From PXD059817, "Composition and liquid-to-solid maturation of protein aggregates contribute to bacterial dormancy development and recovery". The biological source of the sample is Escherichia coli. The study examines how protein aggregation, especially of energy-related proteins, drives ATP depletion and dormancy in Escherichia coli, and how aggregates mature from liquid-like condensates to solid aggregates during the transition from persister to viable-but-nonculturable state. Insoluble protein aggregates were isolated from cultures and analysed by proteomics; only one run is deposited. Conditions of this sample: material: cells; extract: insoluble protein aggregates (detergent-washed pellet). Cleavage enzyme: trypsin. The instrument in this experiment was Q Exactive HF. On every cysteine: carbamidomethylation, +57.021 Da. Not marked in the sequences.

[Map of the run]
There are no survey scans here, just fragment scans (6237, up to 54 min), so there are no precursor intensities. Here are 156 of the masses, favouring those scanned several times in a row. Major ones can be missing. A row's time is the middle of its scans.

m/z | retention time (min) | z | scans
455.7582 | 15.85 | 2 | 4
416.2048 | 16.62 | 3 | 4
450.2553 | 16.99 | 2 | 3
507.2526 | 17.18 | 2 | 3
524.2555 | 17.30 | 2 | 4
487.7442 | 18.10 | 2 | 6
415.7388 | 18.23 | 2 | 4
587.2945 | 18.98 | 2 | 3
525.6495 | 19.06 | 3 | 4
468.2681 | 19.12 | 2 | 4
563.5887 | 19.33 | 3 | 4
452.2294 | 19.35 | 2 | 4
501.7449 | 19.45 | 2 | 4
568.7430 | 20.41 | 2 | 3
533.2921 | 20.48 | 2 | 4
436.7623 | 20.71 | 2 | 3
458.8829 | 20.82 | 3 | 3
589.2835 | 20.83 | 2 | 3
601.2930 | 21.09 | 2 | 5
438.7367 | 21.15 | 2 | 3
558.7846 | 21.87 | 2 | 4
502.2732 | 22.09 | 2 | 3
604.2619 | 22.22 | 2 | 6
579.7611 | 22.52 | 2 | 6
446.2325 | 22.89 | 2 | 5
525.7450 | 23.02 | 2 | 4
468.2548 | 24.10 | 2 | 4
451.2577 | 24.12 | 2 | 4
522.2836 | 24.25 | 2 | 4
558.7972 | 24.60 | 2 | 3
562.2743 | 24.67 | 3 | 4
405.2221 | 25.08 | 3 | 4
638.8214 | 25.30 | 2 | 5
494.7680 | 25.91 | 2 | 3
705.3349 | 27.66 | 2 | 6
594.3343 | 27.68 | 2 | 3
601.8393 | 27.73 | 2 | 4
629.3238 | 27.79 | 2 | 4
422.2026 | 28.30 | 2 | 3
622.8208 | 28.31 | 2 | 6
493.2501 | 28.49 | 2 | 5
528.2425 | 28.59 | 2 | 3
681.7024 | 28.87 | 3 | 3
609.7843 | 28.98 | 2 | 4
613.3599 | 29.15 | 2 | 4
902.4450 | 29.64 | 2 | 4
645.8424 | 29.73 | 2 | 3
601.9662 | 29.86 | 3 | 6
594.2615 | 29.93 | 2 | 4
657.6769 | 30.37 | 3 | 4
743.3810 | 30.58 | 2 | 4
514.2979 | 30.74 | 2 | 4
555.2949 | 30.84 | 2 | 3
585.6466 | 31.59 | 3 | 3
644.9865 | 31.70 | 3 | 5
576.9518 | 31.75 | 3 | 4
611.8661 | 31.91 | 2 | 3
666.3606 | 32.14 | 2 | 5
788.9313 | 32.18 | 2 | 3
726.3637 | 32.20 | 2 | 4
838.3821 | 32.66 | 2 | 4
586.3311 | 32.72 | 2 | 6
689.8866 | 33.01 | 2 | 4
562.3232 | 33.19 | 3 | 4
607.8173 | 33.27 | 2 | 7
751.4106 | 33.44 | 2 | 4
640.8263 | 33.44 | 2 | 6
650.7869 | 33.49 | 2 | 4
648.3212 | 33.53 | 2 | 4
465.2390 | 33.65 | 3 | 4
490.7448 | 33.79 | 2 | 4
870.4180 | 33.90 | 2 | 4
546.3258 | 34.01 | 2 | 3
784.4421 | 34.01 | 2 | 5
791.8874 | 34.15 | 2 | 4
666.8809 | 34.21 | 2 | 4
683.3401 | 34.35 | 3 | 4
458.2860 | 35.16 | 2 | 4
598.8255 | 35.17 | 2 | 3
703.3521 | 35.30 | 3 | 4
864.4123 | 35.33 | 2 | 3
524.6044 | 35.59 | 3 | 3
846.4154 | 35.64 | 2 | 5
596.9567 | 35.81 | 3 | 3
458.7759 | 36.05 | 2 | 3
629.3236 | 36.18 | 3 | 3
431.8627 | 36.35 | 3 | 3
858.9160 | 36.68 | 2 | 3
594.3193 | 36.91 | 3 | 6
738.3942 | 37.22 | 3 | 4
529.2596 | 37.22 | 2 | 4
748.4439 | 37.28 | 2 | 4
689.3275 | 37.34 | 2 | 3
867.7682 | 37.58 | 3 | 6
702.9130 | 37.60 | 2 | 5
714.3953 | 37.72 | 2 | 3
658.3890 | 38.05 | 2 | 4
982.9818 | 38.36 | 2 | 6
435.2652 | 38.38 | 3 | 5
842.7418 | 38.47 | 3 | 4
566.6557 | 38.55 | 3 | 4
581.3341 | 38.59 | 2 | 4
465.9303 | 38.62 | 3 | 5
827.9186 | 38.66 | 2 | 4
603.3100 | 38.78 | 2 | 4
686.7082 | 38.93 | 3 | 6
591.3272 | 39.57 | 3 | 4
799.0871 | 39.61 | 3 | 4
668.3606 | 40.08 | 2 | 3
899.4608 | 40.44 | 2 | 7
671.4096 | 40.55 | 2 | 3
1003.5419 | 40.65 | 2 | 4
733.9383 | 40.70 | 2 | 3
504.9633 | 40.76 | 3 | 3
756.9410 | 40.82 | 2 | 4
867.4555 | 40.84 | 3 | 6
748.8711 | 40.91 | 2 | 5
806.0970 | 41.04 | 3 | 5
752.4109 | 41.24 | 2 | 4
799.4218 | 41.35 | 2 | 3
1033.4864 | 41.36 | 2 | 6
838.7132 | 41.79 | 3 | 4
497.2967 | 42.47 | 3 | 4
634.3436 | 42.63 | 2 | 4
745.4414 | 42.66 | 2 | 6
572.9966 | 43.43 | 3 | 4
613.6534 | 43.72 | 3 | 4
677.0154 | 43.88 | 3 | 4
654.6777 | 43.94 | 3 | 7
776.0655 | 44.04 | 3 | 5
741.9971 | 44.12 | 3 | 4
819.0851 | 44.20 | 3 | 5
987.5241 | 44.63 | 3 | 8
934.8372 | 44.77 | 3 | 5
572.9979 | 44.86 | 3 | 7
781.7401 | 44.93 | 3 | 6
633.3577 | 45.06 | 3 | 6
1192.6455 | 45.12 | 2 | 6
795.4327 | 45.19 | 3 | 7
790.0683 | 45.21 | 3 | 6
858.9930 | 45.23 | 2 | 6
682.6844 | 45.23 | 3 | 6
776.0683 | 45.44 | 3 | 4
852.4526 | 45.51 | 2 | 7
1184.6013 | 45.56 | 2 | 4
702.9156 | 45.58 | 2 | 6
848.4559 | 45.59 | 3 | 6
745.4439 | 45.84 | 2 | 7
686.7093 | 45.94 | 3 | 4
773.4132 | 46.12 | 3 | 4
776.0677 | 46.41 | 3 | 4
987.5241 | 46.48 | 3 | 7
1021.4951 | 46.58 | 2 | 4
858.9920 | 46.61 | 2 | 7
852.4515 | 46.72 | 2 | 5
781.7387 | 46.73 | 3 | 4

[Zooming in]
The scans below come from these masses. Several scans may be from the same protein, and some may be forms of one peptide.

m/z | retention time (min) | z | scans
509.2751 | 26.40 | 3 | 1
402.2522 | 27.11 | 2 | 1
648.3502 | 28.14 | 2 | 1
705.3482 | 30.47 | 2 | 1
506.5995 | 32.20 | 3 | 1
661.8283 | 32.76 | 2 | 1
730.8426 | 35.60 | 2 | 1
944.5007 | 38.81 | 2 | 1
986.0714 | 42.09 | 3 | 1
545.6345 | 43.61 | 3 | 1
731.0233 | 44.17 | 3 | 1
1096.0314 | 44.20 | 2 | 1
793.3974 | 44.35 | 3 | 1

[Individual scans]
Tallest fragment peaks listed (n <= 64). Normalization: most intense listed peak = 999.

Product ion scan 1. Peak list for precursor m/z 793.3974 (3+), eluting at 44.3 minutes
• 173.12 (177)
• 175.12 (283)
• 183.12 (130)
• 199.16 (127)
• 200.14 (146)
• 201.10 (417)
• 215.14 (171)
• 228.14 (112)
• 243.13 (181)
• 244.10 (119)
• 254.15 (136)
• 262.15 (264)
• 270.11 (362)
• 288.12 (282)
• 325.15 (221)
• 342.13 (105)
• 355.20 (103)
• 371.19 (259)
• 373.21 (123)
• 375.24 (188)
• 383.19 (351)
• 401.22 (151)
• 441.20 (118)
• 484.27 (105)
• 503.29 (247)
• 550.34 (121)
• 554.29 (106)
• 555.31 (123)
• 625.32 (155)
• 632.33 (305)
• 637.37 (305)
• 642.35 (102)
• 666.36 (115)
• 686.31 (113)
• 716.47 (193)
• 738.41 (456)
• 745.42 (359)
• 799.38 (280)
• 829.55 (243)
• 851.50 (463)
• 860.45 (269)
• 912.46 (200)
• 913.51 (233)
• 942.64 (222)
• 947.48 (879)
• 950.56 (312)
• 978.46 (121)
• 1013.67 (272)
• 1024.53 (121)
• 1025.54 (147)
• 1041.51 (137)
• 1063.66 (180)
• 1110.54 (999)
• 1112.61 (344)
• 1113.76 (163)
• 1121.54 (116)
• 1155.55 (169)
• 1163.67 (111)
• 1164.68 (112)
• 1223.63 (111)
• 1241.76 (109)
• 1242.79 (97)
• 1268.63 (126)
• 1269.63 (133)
Annotated peaks:
175.12  y1
262.15  y2
375.24  y3
503.29  y4
632.33  y5
745.42  y6
373.21  y6^2+
860.45  y7
947.48  y8
1110.54  y9
1223.63  y10
243.13  b2
371.19  b3
484.27  b4
555.31  b5
799.38  b7
912.46  b8
1041.51  b9
1155.55  b10
1268.63  b11
215.14  a2
1269.63  b11 M+1
Call: IEQLADEIENIYSDLEQLSR
Conf.: 99%
Protein: Magnesium transport protein CorA (corA, P0ABI6)
Looks chimeric with: AESIPEDVIAGASALVLTSYLVR, 3+, precursor 792.10. Ions: b3 288.12, y4 550.34, y5 637.37, y6 738.41, y7 851.50, y8 950.56

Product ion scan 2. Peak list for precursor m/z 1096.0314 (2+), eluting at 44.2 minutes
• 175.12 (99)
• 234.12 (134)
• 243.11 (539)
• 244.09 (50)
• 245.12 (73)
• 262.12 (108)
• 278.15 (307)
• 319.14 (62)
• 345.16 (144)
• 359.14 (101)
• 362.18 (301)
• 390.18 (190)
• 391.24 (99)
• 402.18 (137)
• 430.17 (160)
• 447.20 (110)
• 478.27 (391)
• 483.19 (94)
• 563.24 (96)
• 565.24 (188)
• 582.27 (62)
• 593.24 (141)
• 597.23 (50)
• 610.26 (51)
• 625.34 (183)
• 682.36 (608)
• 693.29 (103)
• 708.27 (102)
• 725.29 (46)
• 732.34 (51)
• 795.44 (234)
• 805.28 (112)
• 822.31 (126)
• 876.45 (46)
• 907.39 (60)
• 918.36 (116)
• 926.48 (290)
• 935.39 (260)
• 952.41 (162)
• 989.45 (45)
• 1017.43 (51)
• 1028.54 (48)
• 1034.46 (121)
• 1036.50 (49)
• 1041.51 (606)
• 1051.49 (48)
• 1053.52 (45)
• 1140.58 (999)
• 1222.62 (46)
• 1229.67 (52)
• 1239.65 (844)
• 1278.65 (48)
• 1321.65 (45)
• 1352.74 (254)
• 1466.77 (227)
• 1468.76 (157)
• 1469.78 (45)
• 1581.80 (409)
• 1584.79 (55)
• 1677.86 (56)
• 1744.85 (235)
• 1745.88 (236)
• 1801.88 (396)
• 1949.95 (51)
Annotated peaks:
278.15  y2
391.24  y3
478.27  y4
625.34  y5
682.36  y6
795.44  y7
926.48  y8
1041.51  y9
1140.58  y10
1239.65  y11
1352.74  y12
1466.77  y13
1581.80  y14
1744.85  y15
1801.88  y16
243.11  b3
390.18  b4
447.20  b5
610.26  b6
725.29  b7
952.41  b9
1051.49  b10
1222.62  y11-NH3
430.17  b5-NH3
593.24  b6-NH3
708.27  b7-NH3
822.31  b8-NH3
935.39  b9-NH3
1034.46  b10-NH3
362.18  a4
582.27  a6
234.12  internal NF-CO
262.12  internal NF
319.14  internal NFG
483.19  internal FGYD
Call: GANFGYDNLVVDMLGFSIMK
Conf.: 99%
Protein: 2-dehydro-3-deoxyphosphooctonate aldolase (kdsA, Q8XDE7)

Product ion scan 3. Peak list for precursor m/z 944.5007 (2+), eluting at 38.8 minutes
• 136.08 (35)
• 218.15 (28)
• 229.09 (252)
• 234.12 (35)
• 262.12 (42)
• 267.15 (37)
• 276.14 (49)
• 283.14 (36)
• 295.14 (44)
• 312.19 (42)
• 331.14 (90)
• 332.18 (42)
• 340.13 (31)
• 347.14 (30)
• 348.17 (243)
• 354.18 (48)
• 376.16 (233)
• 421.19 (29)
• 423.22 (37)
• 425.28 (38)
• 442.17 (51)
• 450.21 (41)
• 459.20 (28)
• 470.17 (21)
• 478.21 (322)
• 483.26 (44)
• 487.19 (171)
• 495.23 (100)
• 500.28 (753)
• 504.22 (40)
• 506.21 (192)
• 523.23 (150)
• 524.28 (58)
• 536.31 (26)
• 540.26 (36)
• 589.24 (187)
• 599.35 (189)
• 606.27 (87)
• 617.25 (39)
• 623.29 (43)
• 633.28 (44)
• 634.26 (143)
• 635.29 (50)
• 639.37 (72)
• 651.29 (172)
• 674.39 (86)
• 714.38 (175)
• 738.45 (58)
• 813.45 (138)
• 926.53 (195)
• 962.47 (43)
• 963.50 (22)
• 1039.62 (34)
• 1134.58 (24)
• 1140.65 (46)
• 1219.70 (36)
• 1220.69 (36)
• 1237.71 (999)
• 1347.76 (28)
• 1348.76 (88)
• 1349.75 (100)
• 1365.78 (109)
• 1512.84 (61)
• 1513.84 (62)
Annotated peaks:
218.15  y2
500.28  y5
599.35  y6
714.38  y7
813.45  y8
926.53  y9
1039.62  y10
1140.65  y11
1237.71  y12
1365.78  y13
1512.84  y14
229.09  b3
376.16  b4
523.23  b5
651.29  b6
962.47  b9
483.26  y5-NH3
1219.70  y12-H2O
1220.69  y12-NH3
1347.76  y13-H2O
1348.76  y13-NH3
674.39  y13-H2O^2+
506.21  b5-NH3
633.28  b6-H2O
634.26  b6-NH3
348.17  a4
495.23  a5
623.29  a6
234.12  internal NF-CO
262.12  internal NF
283.14  internal PAN
312.19  internal PTI
354.18  internal PANA
425.28  internal PTIL
639.37  internal PTILVD
1513.84  y14 M+1
Call: GGNFFQPTILVDVPANAK
Conf.: 99%
Protein: Succinate-semialdehyde dehydrogenase [NADP(+)] GabD (gabD, P25526)

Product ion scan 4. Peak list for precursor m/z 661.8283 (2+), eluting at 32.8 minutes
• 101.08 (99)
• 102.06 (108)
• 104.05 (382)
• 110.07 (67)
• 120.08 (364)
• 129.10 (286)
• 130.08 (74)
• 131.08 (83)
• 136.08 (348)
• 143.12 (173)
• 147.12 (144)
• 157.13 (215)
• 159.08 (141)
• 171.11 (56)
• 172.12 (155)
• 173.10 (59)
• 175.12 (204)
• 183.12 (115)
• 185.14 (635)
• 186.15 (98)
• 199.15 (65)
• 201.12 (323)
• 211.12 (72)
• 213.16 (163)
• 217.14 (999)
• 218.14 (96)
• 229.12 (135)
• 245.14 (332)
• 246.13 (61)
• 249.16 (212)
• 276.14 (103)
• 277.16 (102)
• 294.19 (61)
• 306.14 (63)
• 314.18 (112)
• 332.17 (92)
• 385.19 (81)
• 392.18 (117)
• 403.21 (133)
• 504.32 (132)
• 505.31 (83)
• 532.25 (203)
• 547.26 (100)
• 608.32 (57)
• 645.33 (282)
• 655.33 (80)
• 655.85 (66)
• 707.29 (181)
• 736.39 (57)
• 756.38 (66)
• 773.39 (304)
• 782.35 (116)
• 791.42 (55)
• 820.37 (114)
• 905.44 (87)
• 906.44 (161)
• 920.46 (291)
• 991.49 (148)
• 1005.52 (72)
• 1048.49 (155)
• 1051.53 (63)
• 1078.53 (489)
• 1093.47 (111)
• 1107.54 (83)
Annotated peaks:
175.12  y1
403.21  y3
532.25  y4
645.33  y5
773.39  y6
991.49  y8
1078.53  y9
245.14  b2
332.17  b3
791.42  b7
920.46  b8
385.19  b4-H2O
217.14  a2
102.06  imm(E)
104.05  imm(M)
120.08  imm(F)
Call: MLSAFQLENNR
Conf.: 99%
Protein: Magnesium transport protein CorA (corA, P0ABI6)

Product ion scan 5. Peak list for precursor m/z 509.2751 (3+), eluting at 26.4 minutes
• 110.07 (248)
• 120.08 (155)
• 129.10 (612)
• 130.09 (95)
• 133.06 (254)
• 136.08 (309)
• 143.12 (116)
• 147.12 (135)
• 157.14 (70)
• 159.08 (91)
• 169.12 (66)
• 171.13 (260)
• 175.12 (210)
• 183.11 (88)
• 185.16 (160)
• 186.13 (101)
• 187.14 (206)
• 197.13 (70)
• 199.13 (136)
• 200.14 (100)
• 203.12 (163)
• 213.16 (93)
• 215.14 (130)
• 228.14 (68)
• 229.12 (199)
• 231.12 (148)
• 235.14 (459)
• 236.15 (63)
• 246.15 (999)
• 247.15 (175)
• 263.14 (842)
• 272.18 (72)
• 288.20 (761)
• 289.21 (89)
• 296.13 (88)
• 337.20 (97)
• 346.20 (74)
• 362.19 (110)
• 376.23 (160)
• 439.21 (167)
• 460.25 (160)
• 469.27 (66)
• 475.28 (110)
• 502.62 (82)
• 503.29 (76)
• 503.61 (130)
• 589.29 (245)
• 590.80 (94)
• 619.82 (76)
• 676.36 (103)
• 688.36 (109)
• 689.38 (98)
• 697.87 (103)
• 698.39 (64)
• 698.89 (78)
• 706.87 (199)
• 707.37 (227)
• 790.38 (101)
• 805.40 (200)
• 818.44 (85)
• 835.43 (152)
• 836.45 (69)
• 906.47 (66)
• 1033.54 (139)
Annotated peaks:
175.12  y1
288.20  y2
460.25  y4
589.29  y5
688.36  y6
835.43  y7
1033.54  y9
706.87  y13^2+
228.14  b3
247.15  b5^2+
346.20  b7^2+
469.27  b9^2+
619.82  b12^2+
676.36  b13^2+
697.87  y13-H2O^2+
475.28  b5-H2O
337.20  b7-H2O^2+
143.12  a2
200.14  a3
503.61  precursor-NH3^3+
110.07  imm(H)
120.08  imm(F)
707.37  y13^2+ M+1
Call: LGGKHPTFVEGDIR
Conf.: 99%
Protein: UDP-glucose 4-epimerase (galE, P09147)

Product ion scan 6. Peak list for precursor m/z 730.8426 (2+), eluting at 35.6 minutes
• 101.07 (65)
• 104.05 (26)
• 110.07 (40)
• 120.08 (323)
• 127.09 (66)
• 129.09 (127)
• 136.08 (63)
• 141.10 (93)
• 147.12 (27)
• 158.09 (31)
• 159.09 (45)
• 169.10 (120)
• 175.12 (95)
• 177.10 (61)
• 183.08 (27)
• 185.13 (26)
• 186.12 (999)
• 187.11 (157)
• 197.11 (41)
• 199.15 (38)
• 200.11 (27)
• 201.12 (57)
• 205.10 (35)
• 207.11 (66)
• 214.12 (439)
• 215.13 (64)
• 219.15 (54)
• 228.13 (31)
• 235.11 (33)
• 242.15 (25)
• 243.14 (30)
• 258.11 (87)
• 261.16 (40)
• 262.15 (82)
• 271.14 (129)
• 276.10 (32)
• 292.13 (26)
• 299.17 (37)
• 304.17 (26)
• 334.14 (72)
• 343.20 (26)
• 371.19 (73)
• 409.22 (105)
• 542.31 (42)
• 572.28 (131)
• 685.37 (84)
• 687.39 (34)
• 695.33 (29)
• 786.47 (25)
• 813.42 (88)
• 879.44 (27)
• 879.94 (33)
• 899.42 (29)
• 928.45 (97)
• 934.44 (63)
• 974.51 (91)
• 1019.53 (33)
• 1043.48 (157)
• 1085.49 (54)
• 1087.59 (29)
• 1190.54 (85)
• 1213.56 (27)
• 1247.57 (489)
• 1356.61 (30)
Annotated peaks:
175.12  y1
262.15  y2
409.22  y3
572.28  y4
685.37  y5
813.42  y6
928.45  y7
1043.48  y8
1190.54  y9
1247.57  y10
214.12  b2
271.14  b3
158.09  y1-NH3
186.12  a2
242.15  internal QL
120.08  imm(F)
136.08  imm(Y)
Call: NVGFDDQLYFSR
Conf.: 99%
Protein: Arabinose operon regulatory protein (araC, P0A9E1)
Looks chimeric with: AGELIGMVAQQVGGK, 2+, precursor 729.39. Ions: y3 261.16, b4 371.19, y10 974.51, y11 1087.59

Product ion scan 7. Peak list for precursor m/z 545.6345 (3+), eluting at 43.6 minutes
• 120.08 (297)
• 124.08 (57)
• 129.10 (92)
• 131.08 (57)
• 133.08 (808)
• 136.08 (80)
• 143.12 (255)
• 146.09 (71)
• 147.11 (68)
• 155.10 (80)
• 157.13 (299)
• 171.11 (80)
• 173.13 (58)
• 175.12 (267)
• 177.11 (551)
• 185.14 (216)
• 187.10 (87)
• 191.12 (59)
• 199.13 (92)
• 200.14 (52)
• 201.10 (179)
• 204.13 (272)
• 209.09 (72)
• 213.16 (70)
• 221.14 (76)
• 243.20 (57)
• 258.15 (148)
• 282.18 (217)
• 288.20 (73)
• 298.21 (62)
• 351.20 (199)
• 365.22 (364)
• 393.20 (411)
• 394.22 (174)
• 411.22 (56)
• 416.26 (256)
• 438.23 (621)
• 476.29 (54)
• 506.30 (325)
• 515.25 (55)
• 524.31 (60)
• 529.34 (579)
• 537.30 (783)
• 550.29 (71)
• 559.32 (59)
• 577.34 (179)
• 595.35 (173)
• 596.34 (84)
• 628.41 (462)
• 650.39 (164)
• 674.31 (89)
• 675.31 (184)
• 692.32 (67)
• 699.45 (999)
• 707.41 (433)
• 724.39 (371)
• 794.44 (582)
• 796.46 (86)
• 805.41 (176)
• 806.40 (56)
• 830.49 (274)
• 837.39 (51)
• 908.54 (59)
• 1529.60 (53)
Annotated peaks:
175.12  y1
288.20  y2
416.26  y3
529.34  y4
628.41  y5
699.45  y6
830.49  y7
692.32  b6
805.41  b7
282.18  b3-H2O
674.31  b6-H2O
173.13  a2
136.08  imm(Y)
Call: LSVYDNLMAVLQIR
Conf.: 99%
Protein: Lipopolysaccharide export system ATP-binding protein LptB (lptB, P0A9V3)

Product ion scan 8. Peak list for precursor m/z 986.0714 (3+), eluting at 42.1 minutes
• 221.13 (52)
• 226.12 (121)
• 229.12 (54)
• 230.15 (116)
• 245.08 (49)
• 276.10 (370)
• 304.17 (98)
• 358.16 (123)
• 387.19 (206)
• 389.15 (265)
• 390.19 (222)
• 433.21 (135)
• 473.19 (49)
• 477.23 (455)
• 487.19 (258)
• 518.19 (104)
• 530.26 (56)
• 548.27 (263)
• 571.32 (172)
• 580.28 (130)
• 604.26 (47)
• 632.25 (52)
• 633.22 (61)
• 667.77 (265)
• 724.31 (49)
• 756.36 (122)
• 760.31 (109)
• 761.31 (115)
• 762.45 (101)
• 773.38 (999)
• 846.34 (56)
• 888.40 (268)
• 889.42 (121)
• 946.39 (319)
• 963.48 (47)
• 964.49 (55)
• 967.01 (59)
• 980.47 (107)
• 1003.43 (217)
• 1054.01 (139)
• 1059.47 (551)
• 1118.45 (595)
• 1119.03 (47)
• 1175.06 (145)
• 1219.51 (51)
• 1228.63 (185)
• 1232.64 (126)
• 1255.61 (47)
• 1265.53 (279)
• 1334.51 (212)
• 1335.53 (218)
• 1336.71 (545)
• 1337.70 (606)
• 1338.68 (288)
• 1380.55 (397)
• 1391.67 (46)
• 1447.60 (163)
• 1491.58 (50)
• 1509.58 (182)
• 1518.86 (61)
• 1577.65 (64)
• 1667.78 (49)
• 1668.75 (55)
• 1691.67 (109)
Annotated peaks:
477.23  y4
548.27  y5
773.38  y7
387.19  y7^2+
888.40  y8
1003.43  y9
1118.45  y10
1265.53  y11
1380.55  y12
1509.58  y13
632.25  b5
760.31  b6
946.39  b7
1059.47  b8
1219.51  b9
1334.51  b10
667.77  b10^2+
1447.60  b11
724.31  b11^2+
1691.67  b13
846.34  b13^2+
530.26  y5-H2O
756.36  y7-NH3
1491.58  y13-H2O
221.13  a2
226.12  internal PQ
229.12  internal DL
245.08  internal ED
358.16  internal DLE
389.15  internal ICD
473.19  internal DLED
518.19  internal CDLE
Call: FTDMHQWICDLEDFDDDPQASNEK
Conf.: 99%
Protein: Protein IscX (iscX, P0C0M0)

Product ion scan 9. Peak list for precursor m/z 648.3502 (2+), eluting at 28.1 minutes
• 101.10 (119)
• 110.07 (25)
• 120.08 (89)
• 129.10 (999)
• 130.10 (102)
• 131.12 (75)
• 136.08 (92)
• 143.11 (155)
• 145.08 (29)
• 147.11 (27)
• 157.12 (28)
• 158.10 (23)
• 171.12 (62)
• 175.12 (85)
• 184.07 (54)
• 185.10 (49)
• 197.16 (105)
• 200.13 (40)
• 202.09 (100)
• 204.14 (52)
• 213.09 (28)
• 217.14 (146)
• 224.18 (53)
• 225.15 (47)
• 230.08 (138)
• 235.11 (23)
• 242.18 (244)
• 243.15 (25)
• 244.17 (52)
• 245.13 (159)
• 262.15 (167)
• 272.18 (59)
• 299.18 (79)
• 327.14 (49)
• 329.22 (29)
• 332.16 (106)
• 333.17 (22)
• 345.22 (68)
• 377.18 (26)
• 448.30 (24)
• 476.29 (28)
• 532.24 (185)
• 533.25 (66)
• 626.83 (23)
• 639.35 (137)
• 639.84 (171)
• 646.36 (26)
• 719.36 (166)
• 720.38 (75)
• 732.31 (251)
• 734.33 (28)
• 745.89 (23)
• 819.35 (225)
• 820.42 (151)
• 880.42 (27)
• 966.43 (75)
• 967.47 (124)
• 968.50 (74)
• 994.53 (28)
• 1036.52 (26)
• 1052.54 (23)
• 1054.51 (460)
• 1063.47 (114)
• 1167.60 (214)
Annotated peaks:
175.12  y1
345.22  y3
719.36  y7
820.42  y8
967.47  y9
1054.51  y10
1167.60  y11
329.22  b3
476.29  b4
158.10  y1-NH3
1036.52  y10-H2O
224.18  b2-H2O
639.35  precursor-H2O^2+
639.84  precursor-NH3^2+
120.08  imm(F)
Call: KLSFTGSTEIGR
Conf.: 99%
Protein: Succinate-semialdehyde dehydrogenase [NADP(+)] GabD (gabD, P25526)

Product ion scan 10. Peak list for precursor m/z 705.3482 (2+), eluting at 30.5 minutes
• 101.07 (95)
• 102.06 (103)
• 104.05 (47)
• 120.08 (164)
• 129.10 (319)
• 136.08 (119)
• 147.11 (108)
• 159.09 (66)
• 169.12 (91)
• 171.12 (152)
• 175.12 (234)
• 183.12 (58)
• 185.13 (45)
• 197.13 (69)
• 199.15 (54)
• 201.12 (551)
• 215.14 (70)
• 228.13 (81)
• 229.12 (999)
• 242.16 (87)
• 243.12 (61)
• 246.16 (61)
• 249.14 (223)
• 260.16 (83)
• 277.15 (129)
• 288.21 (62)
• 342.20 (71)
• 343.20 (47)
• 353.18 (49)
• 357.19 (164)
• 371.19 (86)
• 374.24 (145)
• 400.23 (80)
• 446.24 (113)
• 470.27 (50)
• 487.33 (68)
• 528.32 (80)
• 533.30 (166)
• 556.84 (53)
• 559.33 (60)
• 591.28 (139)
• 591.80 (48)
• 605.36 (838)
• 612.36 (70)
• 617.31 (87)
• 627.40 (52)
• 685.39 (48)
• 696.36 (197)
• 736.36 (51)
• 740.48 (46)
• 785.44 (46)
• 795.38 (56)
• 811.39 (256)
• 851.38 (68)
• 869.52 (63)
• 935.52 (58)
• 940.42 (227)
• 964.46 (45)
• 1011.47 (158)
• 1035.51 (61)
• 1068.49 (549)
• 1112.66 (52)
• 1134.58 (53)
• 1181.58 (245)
Annotated peaks:
175.12  y1
246.16  y2
533.30  y5
696.36  y6
811.39  y7
1011.47  y9
1068.49  y10
1181.58  y11
591.28  y11^2+
229.12  b2
342.20  b3
470.27  b5
371.19  internal ELGA
102.06  imm(E)
136.08  imm(Y)
Call: VELGAEDYSTVAR
Conf.: 99%
Protein: Multidrug resistance protein MdtF (mdtF, P37637)
Looks chimeric with: YIVALDQGTTSSR, 2+, precursor 705.86. Ions: y7 736.36, y8 851.38, y9 964.46, y10 1035.51, y11 1134.58

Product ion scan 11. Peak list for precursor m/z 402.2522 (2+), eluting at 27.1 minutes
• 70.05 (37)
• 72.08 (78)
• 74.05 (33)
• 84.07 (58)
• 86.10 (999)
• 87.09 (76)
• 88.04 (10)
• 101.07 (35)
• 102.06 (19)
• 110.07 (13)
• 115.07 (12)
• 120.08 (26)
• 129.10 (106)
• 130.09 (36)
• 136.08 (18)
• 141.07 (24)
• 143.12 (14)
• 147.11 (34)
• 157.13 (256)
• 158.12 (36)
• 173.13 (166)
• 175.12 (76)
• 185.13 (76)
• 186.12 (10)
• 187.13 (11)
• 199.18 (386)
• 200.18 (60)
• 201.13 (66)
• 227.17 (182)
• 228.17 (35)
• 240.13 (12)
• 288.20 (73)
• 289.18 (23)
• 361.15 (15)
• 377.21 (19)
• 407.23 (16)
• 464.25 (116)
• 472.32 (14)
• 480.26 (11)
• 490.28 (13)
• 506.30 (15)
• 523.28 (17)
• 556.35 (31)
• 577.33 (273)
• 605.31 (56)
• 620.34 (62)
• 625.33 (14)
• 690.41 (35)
Annotated peaks:
175.12  y1
377.21  y3
464.25  y4
577.33  y5
690.41  y6
227.17  b2
199.18  a2
86.10  imm(L/I)
Call: LLLSTTR
Conf.: 99%
Protein: Arabinose operon regulatory protein (araC, P0A9E1)

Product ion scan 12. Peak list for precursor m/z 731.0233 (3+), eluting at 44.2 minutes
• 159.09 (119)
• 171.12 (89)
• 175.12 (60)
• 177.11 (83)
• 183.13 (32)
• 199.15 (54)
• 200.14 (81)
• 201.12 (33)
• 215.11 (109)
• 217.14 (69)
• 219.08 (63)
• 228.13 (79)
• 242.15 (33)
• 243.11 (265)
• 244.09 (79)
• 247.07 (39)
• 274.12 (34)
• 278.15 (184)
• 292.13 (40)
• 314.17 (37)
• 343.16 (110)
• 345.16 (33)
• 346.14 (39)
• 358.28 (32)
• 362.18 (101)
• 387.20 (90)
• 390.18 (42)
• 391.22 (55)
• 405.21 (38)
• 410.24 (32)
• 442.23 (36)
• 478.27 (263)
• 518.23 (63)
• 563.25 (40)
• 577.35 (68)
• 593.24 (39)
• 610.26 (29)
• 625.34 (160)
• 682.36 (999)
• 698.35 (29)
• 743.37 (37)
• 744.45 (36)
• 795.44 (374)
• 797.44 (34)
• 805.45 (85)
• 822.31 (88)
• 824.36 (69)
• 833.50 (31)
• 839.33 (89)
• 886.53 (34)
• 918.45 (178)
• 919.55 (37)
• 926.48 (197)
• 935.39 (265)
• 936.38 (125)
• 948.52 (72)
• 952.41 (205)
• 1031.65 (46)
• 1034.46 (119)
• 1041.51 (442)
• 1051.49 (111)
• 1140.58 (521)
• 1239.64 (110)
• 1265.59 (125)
Same neutral mass as scan 2, in a different charge state and at about the same time. Shared peaks include scan 2's y4, y5, y6, y7, y8, y9, y10 and y11.
Annotated peaks:
278.15  y2
478.27  y4
625.34  y5
682.36  y6
795.44  y7
926.48  y8
1041.51  y9
1140.58  y10
1239.64  y11
243.11  b3
390.18  b4
610.26  b6
839.33  b8
952.41  b9
1051.49  b10
1265.59  b12
593.24  b6-NH3
822.31  b8-NH3
935.39  b9-NH3
1034.46  b10-NH3
362.18  a4
200.14  internal NL-CO
201.12  internal SI
219.08  internal DM-CO
228.13  internal NL
247.07  internal DM
274.12  internal GFS-H2O
292.13  internal GFS
314.17  internal VVD
346.14  internal VDM
405.21  internal LGFS
442.23  internal DNLV
Call: GANFGYDNLVVDMLGFSIMK
Conf.: 99%
Protein: 2-dehydro-3-deoxyphosphooctonate aldolase (kdsA, Q8XDE7)

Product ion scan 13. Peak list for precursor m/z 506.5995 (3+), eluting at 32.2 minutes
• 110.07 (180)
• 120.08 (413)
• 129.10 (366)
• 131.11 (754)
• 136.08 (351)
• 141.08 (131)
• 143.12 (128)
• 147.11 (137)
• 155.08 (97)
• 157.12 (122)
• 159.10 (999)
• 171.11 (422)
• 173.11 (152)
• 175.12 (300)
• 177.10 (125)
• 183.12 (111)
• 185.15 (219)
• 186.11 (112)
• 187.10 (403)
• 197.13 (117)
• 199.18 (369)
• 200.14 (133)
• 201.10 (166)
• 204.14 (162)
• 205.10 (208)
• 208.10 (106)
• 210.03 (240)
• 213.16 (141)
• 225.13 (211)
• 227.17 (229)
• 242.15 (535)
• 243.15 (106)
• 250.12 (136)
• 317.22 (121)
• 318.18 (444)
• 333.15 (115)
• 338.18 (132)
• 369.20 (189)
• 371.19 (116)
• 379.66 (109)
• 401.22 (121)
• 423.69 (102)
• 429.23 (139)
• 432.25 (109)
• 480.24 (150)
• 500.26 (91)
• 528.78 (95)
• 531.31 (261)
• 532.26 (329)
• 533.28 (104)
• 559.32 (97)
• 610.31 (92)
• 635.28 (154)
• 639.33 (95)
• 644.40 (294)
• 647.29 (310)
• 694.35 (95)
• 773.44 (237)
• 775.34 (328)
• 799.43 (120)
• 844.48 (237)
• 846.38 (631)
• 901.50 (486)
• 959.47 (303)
Annotated peaks:
369.20  y3
532.26  y4
647.29  y5
775.34  y6
846.38  y7
423.69  y7^2+
959.47  y8
480.24  y8^2+
610.31  y10^2+
242.15  b2
559.32  b5
379.66  y6-NH3^2+
694.35  y12-NH3^2+
225.13  b2-NH3
333.15  internal QGF
110.07  imm(H)
120.08  imm(F)
136.08  imm(Y)
Call: LQGFIIAQDYGHR
Conf.: 99%
Protein: NADPH-dependent curcumin reductase (curA, P76113)

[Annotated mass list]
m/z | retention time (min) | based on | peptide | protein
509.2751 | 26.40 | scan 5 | LGGKHPTFVEGDIR | galE
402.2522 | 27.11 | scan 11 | LLLSTTR | araC
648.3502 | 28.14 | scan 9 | KLSFTGSTEIGR | gabD
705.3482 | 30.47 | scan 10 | VELGAEDYSTVAR | mdtF
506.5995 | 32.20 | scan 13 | LQGFIIAQDYGHR | curA
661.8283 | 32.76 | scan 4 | MLSAFQLENNR | corA
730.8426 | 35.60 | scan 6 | NVGFDDQLYFSR | araC
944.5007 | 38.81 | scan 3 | GGNFFQPTILVDVPANAK | gabD
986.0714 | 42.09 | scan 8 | FTDMHQWICDLEDFDDDPQASNEK | iscX
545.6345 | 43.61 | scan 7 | LSVYDNLMAVLQIR | lptB
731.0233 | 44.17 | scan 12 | GANFGYDNLVVDMLGFSIMK | kdsA
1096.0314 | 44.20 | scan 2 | GANFGYDNLVVDMLGFSIMK | kdsA
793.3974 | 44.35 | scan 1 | IEQLADEIENIYSDLEQLSR | corA

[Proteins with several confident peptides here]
- Scans 1 and 4: 2 peptides of Magnesium transport protein CorA (corA, P0ABI6). These scans cover residues 1-11 and 141-160 of its 316 residues.
- Scans 3 and 9: 2 peptides of Succinate-semialdehyde dehydrogenase [NADP(+)] GabD (gabD, P25526). These scans cover residues 228-239 and 364-381 of its 482 residues.
- Scans 6 and 11: 2 peptides of Arabinose operon regulatory protein (araC, P0A9E1). These scans cover residues 237-243 and 252-263 of its 292 residues.